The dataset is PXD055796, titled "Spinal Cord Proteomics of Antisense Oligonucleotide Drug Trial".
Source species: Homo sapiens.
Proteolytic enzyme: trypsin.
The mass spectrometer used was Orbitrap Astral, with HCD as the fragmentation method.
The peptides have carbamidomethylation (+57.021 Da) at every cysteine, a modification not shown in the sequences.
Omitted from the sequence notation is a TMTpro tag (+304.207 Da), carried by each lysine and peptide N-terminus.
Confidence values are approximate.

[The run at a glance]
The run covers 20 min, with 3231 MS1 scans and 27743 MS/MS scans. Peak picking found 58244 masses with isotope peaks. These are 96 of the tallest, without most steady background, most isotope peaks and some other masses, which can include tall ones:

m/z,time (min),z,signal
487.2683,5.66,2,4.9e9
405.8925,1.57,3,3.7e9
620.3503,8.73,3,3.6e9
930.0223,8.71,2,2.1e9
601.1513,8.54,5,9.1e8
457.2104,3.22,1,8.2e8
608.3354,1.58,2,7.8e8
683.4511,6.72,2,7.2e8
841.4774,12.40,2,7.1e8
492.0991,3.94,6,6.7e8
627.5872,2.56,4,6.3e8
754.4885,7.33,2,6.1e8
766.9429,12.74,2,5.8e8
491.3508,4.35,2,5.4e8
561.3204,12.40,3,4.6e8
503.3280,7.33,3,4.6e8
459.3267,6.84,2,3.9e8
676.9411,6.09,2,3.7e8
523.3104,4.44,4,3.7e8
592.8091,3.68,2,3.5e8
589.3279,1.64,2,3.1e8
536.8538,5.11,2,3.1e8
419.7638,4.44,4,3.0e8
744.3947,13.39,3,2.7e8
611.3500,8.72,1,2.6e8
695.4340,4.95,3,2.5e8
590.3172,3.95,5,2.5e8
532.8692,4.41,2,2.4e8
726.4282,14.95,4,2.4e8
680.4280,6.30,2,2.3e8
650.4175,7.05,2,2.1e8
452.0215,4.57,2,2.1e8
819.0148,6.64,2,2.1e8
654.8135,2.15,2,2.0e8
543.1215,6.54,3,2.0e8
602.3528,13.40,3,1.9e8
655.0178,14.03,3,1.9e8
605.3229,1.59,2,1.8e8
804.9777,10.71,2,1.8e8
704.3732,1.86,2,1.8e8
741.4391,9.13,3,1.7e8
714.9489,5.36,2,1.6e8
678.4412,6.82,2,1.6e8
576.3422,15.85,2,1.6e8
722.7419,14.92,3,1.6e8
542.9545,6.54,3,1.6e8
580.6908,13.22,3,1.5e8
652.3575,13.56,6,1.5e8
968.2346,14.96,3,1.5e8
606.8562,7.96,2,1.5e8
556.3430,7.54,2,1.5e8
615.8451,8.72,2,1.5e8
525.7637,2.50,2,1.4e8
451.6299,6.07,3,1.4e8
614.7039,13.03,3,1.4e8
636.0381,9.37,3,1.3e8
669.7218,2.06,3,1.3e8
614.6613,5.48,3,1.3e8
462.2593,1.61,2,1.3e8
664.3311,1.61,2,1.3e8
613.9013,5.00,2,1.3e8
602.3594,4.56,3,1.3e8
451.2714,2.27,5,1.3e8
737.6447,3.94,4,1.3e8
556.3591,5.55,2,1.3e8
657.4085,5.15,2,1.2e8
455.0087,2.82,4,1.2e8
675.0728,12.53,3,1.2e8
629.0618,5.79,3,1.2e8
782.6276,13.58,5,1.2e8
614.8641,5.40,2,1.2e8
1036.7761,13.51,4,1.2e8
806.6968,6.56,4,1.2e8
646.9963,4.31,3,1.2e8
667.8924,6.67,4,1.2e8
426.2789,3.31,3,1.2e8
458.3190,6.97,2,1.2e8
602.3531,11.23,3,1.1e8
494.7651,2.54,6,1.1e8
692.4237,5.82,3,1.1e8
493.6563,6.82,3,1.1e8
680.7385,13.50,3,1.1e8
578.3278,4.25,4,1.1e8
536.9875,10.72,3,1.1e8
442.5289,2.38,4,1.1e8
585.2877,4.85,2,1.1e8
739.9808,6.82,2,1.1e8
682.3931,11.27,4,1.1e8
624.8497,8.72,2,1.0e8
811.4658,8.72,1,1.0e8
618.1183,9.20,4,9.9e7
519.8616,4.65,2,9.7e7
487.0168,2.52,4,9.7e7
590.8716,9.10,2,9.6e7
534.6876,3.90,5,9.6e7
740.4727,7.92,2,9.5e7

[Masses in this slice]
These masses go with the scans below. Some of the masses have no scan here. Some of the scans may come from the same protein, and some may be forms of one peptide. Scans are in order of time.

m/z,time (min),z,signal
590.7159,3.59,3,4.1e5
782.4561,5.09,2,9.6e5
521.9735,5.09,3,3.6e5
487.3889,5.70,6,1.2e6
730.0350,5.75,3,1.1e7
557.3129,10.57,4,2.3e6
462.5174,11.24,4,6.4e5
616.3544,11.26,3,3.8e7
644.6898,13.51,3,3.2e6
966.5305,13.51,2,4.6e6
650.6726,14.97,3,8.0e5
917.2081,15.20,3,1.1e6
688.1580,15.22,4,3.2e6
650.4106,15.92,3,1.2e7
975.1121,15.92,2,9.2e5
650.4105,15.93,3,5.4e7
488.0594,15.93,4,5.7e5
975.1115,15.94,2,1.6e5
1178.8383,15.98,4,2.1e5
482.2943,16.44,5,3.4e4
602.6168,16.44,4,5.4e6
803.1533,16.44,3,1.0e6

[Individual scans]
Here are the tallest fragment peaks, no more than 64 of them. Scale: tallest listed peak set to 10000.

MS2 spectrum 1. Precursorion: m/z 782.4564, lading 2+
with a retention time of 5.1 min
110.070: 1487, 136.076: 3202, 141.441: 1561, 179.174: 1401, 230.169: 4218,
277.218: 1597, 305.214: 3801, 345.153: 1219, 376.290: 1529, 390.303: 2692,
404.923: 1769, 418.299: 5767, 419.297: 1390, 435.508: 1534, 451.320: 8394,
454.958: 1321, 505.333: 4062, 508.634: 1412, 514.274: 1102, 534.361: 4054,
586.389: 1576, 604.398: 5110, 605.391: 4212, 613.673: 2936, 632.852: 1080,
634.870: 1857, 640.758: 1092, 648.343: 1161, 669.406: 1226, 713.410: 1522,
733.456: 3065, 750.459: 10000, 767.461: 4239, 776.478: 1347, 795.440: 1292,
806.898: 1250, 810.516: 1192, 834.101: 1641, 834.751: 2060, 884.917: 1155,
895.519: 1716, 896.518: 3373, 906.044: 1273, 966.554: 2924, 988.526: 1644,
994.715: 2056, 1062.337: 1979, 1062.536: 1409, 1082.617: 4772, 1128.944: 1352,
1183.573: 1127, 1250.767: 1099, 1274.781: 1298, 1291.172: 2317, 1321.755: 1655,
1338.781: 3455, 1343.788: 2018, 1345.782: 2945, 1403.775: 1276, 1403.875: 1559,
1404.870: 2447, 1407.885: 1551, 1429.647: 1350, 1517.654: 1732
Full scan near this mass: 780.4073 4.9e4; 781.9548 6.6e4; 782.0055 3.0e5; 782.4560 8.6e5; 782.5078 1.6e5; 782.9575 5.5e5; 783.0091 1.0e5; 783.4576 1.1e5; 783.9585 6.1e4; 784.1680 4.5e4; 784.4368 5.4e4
Shortlist:
1. LSVYQAM[+15.9949]K 99%
Source protein: Plectin (PLEC, Q15149)
Annotated peaks:
136.076,imm(Y)
305.214,intact tag
390.303,a1
418.299,b1
451.320,y1
505.333,b2
586.389,b3-H2O
604.398,b3
605.391,y3-CH4SO
733.456,y4-CH4SO
750.459,parent-CH4SO(2+)
767.461,b4
895.519,b5
896.518,y5-CH4SO
966.554,b6
1082.617,y7-CH4SO

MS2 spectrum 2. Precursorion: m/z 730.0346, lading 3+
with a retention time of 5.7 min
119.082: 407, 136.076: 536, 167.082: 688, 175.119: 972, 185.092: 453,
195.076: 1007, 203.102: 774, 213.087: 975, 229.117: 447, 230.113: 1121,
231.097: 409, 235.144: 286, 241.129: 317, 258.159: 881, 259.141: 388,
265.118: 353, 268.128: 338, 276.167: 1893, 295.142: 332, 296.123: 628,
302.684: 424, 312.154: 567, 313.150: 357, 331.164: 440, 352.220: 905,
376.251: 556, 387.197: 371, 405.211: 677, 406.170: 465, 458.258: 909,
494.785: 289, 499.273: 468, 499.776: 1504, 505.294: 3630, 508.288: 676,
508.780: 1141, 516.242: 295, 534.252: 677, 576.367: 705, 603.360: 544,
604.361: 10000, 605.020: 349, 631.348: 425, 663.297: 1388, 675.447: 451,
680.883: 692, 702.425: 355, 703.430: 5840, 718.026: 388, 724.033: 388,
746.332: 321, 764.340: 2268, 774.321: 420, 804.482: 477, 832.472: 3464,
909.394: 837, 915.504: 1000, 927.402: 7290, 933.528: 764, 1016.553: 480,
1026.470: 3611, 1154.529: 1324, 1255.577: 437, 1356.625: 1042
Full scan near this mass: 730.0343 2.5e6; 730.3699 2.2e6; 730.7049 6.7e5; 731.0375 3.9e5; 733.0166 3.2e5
Shortlist:
1. AEVVETTQVYTEEETR 99%
Source protein: Plectin (PLEC, Q15149)
Annotated peaks:
136.076,imm(Y)
175.119,y1
185.092,int. TT-H2O
203.102,int. TT
213.087,int. ET-H2O
229.117,int. EV
230.113,int. TQ
231.097,int. ET
258.159,y2-H2O
259.141,y2-NH3
265.118,int. YT
276.167,y2
313.150,int. TTQ-H2O
331.164,int. TTQ
376.251,b1
387.197,y3-H2O
405.211,y3
505.294,b2
516.242,y4-H2O
534.252,y4
576.367,a3
604.361,b3
663.297,y5
703.430,b4
724.033,parent-H2O(3+)
746.332,y6-H2O
764.340,y6
804.482,a5
832.472,b5
909.394,y7-H2O
915.504,b6-H2O
927.402,y7
933.528,b6
1016.553,b7-H2O
1026.470,y8
1154.529,y9
1255.577,y10
1356.625,y11

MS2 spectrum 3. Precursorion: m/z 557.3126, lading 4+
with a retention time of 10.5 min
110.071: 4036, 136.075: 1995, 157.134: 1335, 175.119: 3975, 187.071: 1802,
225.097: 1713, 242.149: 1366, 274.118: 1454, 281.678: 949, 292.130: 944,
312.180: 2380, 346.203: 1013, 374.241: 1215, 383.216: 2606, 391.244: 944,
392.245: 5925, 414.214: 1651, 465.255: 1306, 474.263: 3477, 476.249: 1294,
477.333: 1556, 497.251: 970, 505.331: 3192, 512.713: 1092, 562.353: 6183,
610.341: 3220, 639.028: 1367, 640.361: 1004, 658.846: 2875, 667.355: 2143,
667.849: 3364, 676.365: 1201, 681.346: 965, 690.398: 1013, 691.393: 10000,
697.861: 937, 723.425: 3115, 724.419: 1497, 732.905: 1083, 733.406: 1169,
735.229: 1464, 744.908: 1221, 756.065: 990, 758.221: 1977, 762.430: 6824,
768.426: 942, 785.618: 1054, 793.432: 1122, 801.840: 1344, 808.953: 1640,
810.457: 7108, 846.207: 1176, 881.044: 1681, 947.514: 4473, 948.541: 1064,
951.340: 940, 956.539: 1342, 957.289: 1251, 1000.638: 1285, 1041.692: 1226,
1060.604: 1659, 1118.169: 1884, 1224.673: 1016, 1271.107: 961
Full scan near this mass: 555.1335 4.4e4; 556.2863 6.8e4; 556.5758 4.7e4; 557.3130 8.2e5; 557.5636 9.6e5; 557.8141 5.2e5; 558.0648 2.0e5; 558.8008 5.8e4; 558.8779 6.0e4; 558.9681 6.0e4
Shortlist:
1. SIGEAIQYLHSINIAHR 99%
Source protein: MAP kinase-activated protein kinase 2 (MAPKAPK2, P49137)
Annotated peaks:
110.071,imm(H)
136.075,imm(Y)
175.119,y1
187.071,int. GE
225.097,int. HS
242.149,int. IQ
292.130,int. QY
312.180,y2
383.216,y3
392.245,b1
414.214,int. YLH
465.255,y8-H2O(2+)
474.263,y8(2+)
476.249,int. AIQY
477.333,a2
505.331,b2
562.353,b3
610.341,y5
667.355,y11-H2O(2+)
667.849,y11-NH3(2+)
676.365,y11(2+)
691.393,b4
723.425,y6
732.905,y12(2+)
733.406,y12(2+) M+1
762.430,b5
768.426,y13(2+)
793.432,y7-NH3
808.953,b12(2+)
810.457,y7
947.514,y8
1060.604,y9

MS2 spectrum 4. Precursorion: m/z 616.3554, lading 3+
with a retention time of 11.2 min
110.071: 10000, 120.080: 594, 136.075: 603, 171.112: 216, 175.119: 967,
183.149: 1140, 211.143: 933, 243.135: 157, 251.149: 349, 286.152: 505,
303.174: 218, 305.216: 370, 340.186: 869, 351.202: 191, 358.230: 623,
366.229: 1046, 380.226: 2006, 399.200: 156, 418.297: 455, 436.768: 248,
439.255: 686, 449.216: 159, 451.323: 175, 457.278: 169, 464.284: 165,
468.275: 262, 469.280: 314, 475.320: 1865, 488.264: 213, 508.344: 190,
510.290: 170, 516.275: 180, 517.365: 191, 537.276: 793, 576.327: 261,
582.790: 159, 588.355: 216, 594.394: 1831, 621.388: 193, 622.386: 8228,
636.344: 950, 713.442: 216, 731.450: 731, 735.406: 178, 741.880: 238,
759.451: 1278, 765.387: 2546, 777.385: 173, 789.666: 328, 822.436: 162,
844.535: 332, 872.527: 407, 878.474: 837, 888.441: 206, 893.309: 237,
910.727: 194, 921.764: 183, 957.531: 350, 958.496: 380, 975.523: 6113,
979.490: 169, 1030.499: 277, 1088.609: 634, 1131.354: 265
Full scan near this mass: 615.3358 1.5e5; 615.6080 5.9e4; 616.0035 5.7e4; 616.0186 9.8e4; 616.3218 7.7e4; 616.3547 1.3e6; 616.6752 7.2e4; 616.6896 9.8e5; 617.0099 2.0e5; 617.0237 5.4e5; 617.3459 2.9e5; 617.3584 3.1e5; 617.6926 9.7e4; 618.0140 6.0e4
Shortlist:
1. LGFHLPLEVAYQR 99%
Source protein: Plectin (PLEC, Q15149)
Annotated peaks:
110.071,imm(H)
120.080,imm(F)
136.075,imm(Y)
171.112,int. VA
175.119,y1
183.149,int. LP-CO
211.143,int. LP
243.135,int. LE
251.149,int. HL
286.152,y2-NH3
303.174,y2
305.216,intact tag
340.186,int. PLE
380.226,b4(2+)
418.297,b1
436.768,b5(2+)
439.255,int. PLEV
449.216,y3-NH3
475.320,b2
488.264,y8(2+)
510.290,int. PLEVA
537.276,y4
594.394,a3
622.386,b3
636.344,y5
731.450,a4
759.451,b4
765.387,y6
844.535,a5
872.527,b5
878.474,y7
958.496,y8-NH3
975.523,y8
1088.609,y9

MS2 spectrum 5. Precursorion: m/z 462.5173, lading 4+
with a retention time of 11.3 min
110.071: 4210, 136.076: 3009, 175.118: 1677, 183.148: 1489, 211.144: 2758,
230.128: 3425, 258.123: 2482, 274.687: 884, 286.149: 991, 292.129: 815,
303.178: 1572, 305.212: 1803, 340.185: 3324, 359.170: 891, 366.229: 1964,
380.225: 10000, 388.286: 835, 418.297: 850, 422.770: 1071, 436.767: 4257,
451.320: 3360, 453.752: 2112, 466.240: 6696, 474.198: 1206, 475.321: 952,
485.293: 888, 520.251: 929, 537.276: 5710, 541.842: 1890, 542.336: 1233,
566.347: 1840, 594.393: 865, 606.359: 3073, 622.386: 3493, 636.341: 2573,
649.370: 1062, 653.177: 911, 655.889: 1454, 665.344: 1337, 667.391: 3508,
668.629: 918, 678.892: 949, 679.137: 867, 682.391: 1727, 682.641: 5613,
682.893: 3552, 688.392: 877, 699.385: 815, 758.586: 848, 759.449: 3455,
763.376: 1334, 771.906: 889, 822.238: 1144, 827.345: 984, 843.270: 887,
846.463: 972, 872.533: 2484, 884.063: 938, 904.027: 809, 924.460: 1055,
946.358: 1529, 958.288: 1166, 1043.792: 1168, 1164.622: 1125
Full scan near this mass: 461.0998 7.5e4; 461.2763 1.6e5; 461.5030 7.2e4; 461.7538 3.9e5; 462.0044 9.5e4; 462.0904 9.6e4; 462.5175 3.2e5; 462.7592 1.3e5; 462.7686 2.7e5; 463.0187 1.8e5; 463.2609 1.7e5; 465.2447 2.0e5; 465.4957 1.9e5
Same neutral mass as scan 4, at another charge and at about the same time. The peaks in common include that scan's b4, b4(2+), b5, b5(2+), y1, y2, y4 and y5.
Shortlist:
1. LGFHLPLEVAYQR 99%
Source protein: Plectin (PLEC, Q15149)
Annotated peaks:
110.071,imm(H)
136.076,imm(Y)
175.118,y1
183.148,int. LP-CO
211.144,int. LP
286.149,y2-NH3
292.129,int. YQ
303.178,y2
305.212,intact tag
340.185,int. PLE
380.225,b4(2+)
418.297,b1
436.767,b5(2+)
466.240,y3
475.321,b2
485.293,b6(2+)
520.251,y4-NH3
537.276,y4
541.842,b7(2+)
594.393,a3
606.359,b8(2+)
622.386,b3
636.341,y5
655.889,b9(2+)
759.449,b4
872.533,b5

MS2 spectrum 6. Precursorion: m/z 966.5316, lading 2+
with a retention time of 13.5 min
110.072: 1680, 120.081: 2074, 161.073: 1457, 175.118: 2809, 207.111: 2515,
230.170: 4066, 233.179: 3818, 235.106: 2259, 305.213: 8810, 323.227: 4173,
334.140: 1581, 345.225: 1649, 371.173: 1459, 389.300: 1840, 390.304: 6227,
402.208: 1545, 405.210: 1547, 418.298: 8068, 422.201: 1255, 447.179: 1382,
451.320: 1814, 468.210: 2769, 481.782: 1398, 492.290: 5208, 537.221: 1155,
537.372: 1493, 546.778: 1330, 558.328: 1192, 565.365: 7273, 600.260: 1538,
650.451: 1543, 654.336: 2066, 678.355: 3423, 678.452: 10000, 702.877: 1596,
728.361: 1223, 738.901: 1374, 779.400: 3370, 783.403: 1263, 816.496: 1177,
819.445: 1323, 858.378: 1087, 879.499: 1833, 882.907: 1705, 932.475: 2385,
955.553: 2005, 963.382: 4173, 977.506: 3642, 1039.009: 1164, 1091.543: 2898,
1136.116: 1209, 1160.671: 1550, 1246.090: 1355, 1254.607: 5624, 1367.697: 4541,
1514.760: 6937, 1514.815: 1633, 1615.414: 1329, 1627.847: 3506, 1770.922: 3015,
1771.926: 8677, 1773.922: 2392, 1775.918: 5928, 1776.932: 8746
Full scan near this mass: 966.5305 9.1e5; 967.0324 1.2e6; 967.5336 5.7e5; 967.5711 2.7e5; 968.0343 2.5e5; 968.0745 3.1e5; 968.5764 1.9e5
Shortlist:
1. LFIYNPTTGEFLGR 99%
Source protein: Sodium/potassium-transporting ATPase subunit beta-3 (ATP1B3, P54709)
Annotated peaks:
120.081,imm(F)
175.118,y1
305.213,intact tag
334.140,int. GEF
345.225,y3
390.304,a1
418.298,b1
492.290,y4
537.372,a2
565.365,b2
650.451,a3
678.355,y6
678.452,b3
779.400,y7
955.553,b5
977.506,y9
1091.543,y10
1254.607,y11
1367.697,y12
1514.760,y13

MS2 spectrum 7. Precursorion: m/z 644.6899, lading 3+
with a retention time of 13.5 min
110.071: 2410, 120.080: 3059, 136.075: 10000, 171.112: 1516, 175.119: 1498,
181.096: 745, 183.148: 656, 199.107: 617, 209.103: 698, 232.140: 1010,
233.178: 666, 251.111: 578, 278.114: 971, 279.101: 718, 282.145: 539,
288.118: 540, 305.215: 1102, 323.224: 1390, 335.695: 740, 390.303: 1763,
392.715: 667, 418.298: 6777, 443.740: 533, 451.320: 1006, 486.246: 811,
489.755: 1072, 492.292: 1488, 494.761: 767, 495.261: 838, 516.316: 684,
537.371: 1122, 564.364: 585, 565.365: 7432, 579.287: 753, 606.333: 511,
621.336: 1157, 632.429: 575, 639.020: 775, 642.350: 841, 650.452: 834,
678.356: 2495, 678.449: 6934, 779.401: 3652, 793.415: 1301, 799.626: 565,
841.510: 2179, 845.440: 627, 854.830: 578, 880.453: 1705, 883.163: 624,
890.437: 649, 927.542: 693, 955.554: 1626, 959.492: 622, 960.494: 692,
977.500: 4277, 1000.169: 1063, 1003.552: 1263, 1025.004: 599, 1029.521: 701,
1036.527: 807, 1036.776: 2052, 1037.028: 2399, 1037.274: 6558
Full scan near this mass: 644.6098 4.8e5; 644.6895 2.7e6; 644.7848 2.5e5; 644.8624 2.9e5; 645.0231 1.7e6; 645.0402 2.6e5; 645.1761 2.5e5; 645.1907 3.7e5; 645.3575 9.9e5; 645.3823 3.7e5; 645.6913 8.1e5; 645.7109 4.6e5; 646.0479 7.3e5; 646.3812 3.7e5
Same neutral mass as scan 6, in a different charge state and at about the same time. Recurring here: that scan's b2, b3, b5, y1, y4, y6, y7 and y9.
Shortlist:
1. LFIYNPTTGEFLGR 99%
Source protein: Sodium/potassium-transporting ATPase subunit beta-3 (ATP1B3, P54709)
Annotated peaks:
120.080,imm(F)
136.075,imm(Y)
171.112,int. LG
175.119,y1
181.096,int. PT-H2O
199.107,int. PT
232.140,y2
278.114,int. YN
288.118,int. TGE
305.215,intact tag
390.303,a1
418.298,b1
492.292,y4
537.371,a2
565.365,b2
621.336,y5
639.020,parent-NH3(3+)
650.452,a3
678.356,y6
678.449,b3
779.401,y7
841.510,b4
880.453,y8
955.554,b5
959.492,y9-H2O
960.494,y9-H2O M+1
977.500,y9

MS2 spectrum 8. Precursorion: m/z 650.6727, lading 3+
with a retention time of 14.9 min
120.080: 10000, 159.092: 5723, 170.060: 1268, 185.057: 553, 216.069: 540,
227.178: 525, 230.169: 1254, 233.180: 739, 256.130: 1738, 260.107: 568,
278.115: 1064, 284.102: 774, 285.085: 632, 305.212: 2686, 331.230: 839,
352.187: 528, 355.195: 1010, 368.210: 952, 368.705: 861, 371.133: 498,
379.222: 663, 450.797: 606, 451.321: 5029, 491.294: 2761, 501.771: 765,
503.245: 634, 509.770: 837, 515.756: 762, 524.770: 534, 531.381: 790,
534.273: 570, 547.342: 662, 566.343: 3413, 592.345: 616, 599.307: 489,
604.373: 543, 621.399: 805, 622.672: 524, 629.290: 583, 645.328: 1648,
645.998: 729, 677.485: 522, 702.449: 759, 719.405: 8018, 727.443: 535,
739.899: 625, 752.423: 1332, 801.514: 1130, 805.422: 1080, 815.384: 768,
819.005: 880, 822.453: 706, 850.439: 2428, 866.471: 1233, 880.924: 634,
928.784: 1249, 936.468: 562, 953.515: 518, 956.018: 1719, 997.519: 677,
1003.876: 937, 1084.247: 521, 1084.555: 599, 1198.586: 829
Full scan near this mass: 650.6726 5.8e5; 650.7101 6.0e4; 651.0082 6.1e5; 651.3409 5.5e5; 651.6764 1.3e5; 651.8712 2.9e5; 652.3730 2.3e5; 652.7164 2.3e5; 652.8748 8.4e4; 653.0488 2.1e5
Shortlist:
1. WLDMFSNWDK 99%
Source protein: TBC1 domain family member 10B (TBC1D10B, Q4KMP7)
Annotated peaks:
120.080,imm(F)
159.092,imm(W)
305.212,intact tag
368.210,y3-NH3(2+)
451.321,y1
491.294,b1
566.343,y2
604.373,b2
719.405,b3
752.423,y3
822.453,a4
850.439,b4
866.471,y4
936.468,y5-NH3
953.515,y5
997.519,b5
1084.555,b6
1198.586,b7

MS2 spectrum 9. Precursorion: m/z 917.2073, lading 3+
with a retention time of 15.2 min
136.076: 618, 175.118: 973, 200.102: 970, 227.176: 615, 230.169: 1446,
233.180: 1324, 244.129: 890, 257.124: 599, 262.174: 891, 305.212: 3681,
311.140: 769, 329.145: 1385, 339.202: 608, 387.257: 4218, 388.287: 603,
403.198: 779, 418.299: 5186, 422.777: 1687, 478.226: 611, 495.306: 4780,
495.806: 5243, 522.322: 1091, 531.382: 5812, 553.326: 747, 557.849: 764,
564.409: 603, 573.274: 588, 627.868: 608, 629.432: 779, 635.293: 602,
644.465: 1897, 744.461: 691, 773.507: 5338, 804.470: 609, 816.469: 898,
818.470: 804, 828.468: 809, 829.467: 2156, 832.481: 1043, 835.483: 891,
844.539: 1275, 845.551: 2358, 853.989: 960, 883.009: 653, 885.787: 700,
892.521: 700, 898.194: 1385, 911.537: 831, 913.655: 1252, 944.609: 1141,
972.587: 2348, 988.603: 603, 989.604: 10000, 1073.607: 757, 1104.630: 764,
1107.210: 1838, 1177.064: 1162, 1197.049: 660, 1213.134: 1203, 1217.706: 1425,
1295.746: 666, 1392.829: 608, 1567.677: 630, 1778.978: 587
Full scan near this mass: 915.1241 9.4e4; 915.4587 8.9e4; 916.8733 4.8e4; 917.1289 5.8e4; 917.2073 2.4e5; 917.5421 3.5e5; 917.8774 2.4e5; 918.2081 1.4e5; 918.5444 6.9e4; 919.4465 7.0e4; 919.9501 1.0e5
Shortlist:
1. LLLEAQAATGFLLDPVKGER 99%
Source protein: Plectin (PLEC, Q15149)
Annotated peaks:
175.118,y1
200.102,int. AQ
227.176,int. LL
244.129,int. AAT
305.212,intact tag
329.145,int. EAQ
418.299,b1
495.306,y6(2+)
495.806,y6(2+) M+1
531.382,b2
629.432,int. PVK
644.465,b3
744.461,int. DPVK
773.507,b4
818.470,y12(2+)
844.539,b5
853.989,y13(2+)
911.537,parent-NH3(3+)
989.604,y6
1104.630,y7
1217.706,y8

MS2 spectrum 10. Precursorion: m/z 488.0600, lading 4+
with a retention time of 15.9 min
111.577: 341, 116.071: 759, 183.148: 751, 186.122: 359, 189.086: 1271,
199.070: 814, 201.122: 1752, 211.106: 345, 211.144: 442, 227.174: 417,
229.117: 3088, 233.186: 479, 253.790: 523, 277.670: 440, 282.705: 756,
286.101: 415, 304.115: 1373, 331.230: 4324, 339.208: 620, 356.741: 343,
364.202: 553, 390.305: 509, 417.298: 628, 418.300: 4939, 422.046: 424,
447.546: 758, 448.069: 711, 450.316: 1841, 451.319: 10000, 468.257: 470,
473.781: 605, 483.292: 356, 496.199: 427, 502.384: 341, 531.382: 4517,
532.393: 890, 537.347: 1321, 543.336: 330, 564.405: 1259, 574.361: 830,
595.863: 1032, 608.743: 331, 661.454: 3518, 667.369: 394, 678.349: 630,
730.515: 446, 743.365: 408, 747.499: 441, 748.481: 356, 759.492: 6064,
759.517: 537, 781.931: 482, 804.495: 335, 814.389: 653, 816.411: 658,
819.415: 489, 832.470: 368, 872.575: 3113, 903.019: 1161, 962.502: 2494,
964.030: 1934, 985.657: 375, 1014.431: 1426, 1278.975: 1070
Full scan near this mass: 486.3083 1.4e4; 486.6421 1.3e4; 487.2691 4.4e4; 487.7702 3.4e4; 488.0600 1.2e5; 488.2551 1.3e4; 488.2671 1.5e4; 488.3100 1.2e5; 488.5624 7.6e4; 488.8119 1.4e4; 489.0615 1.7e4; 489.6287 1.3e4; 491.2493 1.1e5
Shortlist:
1. IILDLISESPIK 99%
Source protein: Heterogeneous nuclear ribonucleoprotein K (HNRNPK, P61978)
Annotated peaks:
183.148,int. PI-CO
201.122,int. IS
211.144,int. PI
227.174,int. IL
229.117,int. LD
282.705,y2(2+)
286.101,int. SES-H2O
304.115,int. SES
331.230,y3(2+)
390.305,a1
418.300,b1
451.319,y1
473.781,y6-H2O(2+)
531.382,b2
564.405,y2
595.863,y8(2+)
661.454,y3
748.481,y4
759.492,b4
872.575,b5
985.657,b6

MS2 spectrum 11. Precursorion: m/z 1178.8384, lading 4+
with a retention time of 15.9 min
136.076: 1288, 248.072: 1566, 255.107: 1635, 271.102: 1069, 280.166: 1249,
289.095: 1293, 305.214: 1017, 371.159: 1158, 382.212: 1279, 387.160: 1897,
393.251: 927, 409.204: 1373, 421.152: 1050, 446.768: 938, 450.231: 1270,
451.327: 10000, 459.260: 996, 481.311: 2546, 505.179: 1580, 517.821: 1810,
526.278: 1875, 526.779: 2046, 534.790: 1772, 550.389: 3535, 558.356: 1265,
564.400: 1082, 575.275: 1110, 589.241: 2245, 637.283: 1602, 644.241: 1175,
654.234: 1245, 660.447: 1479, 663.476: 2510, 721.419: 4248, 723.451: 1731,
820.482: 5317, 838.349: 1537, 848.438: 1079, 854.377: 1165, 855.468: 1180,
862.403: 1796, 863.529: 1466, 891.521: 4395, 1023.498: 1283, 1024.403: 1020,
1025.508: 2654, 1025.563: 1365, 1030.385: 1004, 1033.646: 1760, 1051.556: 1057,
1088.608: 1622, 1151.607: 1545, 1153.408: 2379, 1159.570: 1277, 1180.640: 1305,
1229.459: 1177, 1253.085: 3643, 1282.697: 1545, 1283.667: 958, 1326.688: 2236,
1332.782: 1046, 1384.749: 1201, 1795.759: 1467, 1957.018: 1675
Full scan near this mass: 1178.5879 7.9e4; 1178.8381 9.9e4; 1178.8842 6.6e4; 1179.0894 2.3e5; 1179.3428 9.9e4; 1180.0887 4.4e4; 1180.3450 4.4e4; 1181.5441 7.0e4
Shortlist:
1. GPVYVACQFPISLLQACSGMNDPDFGYSQGNPCILVK with an M+1 precursor 90%
Source protein: Sodium/potassium-transporting ATPase subunit beta-3 (ATP1B3, P54709)
Annotated peaks:
136.076,imm(Y)
305.214,intact tag
387.160,int. SQGN
451.327,y1
459.260,int. PVYV
550.389,y2
558.356,b3
663.476,y3
721.419,b4
820.482,b5
863.529,a6
891.521,b6
1033.646,y6
1051.556,b7
1326.688,b9
1332.782,y9

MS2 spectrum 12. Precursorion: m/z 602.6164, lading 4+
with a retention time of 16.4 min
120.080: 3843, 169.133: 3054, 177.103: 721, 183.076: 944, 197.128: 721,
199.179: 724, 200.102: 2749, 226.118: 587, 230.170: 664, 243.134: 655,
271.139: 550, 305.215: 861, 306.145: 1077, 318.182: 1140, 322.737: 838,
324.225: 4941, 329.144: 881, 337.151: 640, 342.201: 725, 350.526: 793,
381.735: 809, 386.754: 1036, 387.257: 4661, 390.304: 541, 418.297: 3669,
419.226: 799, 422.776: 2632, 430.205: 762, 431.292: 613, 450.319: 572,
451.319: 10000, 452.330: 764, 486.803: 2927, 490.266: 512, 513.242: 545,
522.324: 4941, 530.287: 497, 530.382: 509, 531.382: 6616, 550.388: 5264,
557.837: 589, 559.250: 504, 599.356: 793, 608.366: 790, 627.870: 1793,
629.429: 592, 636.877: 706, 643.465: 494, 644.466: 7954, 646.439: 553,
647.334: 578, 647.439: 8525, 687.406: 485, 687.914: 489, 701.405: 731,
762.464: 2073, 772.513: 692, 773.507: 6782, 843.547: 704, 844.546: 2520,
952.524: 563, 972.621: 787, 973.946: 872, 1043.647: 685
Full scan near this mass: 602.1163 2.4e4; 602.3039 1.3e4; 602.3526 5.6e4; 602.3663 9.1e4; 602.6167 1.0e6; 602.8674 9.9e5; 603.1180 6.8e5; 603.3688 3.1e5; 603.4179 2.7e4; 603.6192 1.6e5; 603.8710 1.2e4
Against scan 9, this peptide measures about 342.16 Da lighter. The peaks in common include that scan's b1, b2, b3, b4 and b5. Moved by the same mass, divided by the ion's charge: that scan's y6 to 647.439 (y3 here), y6(2+) to 324.225 (y3(2+) here), y7 to 762.464 (y4 here).
Shortlist:
1. LLLEAQAATGFLLDPVK 99%
Source protein: Plectin (PLEC, Q15149)
Annotated peaks:
120.080,imm(F)
169.133,int. PV-CO
197.128,int. PV
200.102,int. AQ
243.134,int. LE
271.139,int. AQA
305.215,intact tag
306.145,int. TGF
318.182,int. GFL
324.225,y3(2+)
329.144,int. EAQ
342.201,int. LLD
381.735,y4(2+)
390.304,a1
418.297,b1
419.226,int. TGFL
451.319,y1
531.382,b2
550.388,y2
629.429,y3-H2O
644.466,b3
647.439,y3
762.464,y4
773.507,b4
844.546,b5
1043.647,b7

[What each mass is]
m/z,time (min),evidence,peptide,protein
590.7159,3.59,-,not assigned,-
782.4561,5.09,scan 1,LSVYQAM[+15.9949]K,PLEC
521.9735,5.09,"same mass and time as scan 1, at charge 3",LSVYQAM[+15.9949]K,PLEC
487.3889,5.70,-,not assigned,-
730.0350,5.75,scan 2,AEVVETTQVYTEEETR,PLEC
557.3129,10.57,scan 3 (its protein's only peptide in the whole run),SIGEAIQYLHSINIAHR,MAPKAPK2 (rests on one peptide)
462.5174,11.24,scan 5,LGFHLPLEVAYQR,PLEC
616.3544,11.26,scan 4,LGFHLPLEVAYQR,PLEC
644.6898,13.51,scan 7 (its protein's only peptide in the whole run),LFIYNPTTGEFLGR,ATP1B3 (rests on one peptide)
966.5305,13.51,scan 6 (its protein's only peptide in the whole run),LFIYNPTTGEFLGR,ATP1B3 (rests on one peptide)
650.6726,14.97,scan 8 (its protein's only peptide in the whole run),WLDMFSNWDK,TBC1D10B (rests on one peptide)
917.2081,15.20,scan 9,LLLEAQAATGFLLDPVKGER,PLEC
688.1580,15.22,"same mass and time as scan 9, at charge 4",LLLEAQAATGFLLDPVKGER,PLEC
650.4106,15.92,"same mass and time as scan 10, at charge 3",IILDLISESPIK,HNRNPK
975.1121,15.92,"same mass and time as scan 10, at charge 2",IILDLISESPIK,HNRNPK
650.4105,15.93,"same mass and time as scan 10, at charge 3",IILDLISESPIK,HNRNPK
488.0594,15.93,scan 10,IILDLISESPIK,HNRNPK
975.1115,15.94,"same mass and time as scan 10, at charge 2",IILDLISESPIK,HNRNPK
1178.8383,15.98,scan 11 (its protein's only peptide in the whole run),GPVYVACQFPISLLQACSGMNDPDFGYSQGNPCILVK with an M+1 precursor,ATP1B3 (rests on one peptide)
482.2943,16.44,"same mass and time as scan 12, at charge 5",LLLEAQAATGFLLDPVK,PLEC
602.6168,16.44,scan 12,LLLEAQAATGFLLDPVK,PLEC
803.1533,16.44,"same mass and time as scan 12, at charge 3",LLLEAQAATGFLLDPVK,PLEC

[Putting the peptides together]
- Scans 1, 2, 4, 5, 9 and 12: 5 peptides of Plectin (PLEC, Q15149). These scans cover residues 3686-3701, 3859-3878, 3951-3963 and 4084-4091 of its 4684 residues.
- Scans 6, 7 and 11: 2 peptides of Sodium/potassium-transporting ATPase subunit beta-3 (ATP1B3, P54709). These scans cover residues 18-31 and 138-174 of its 279 residues.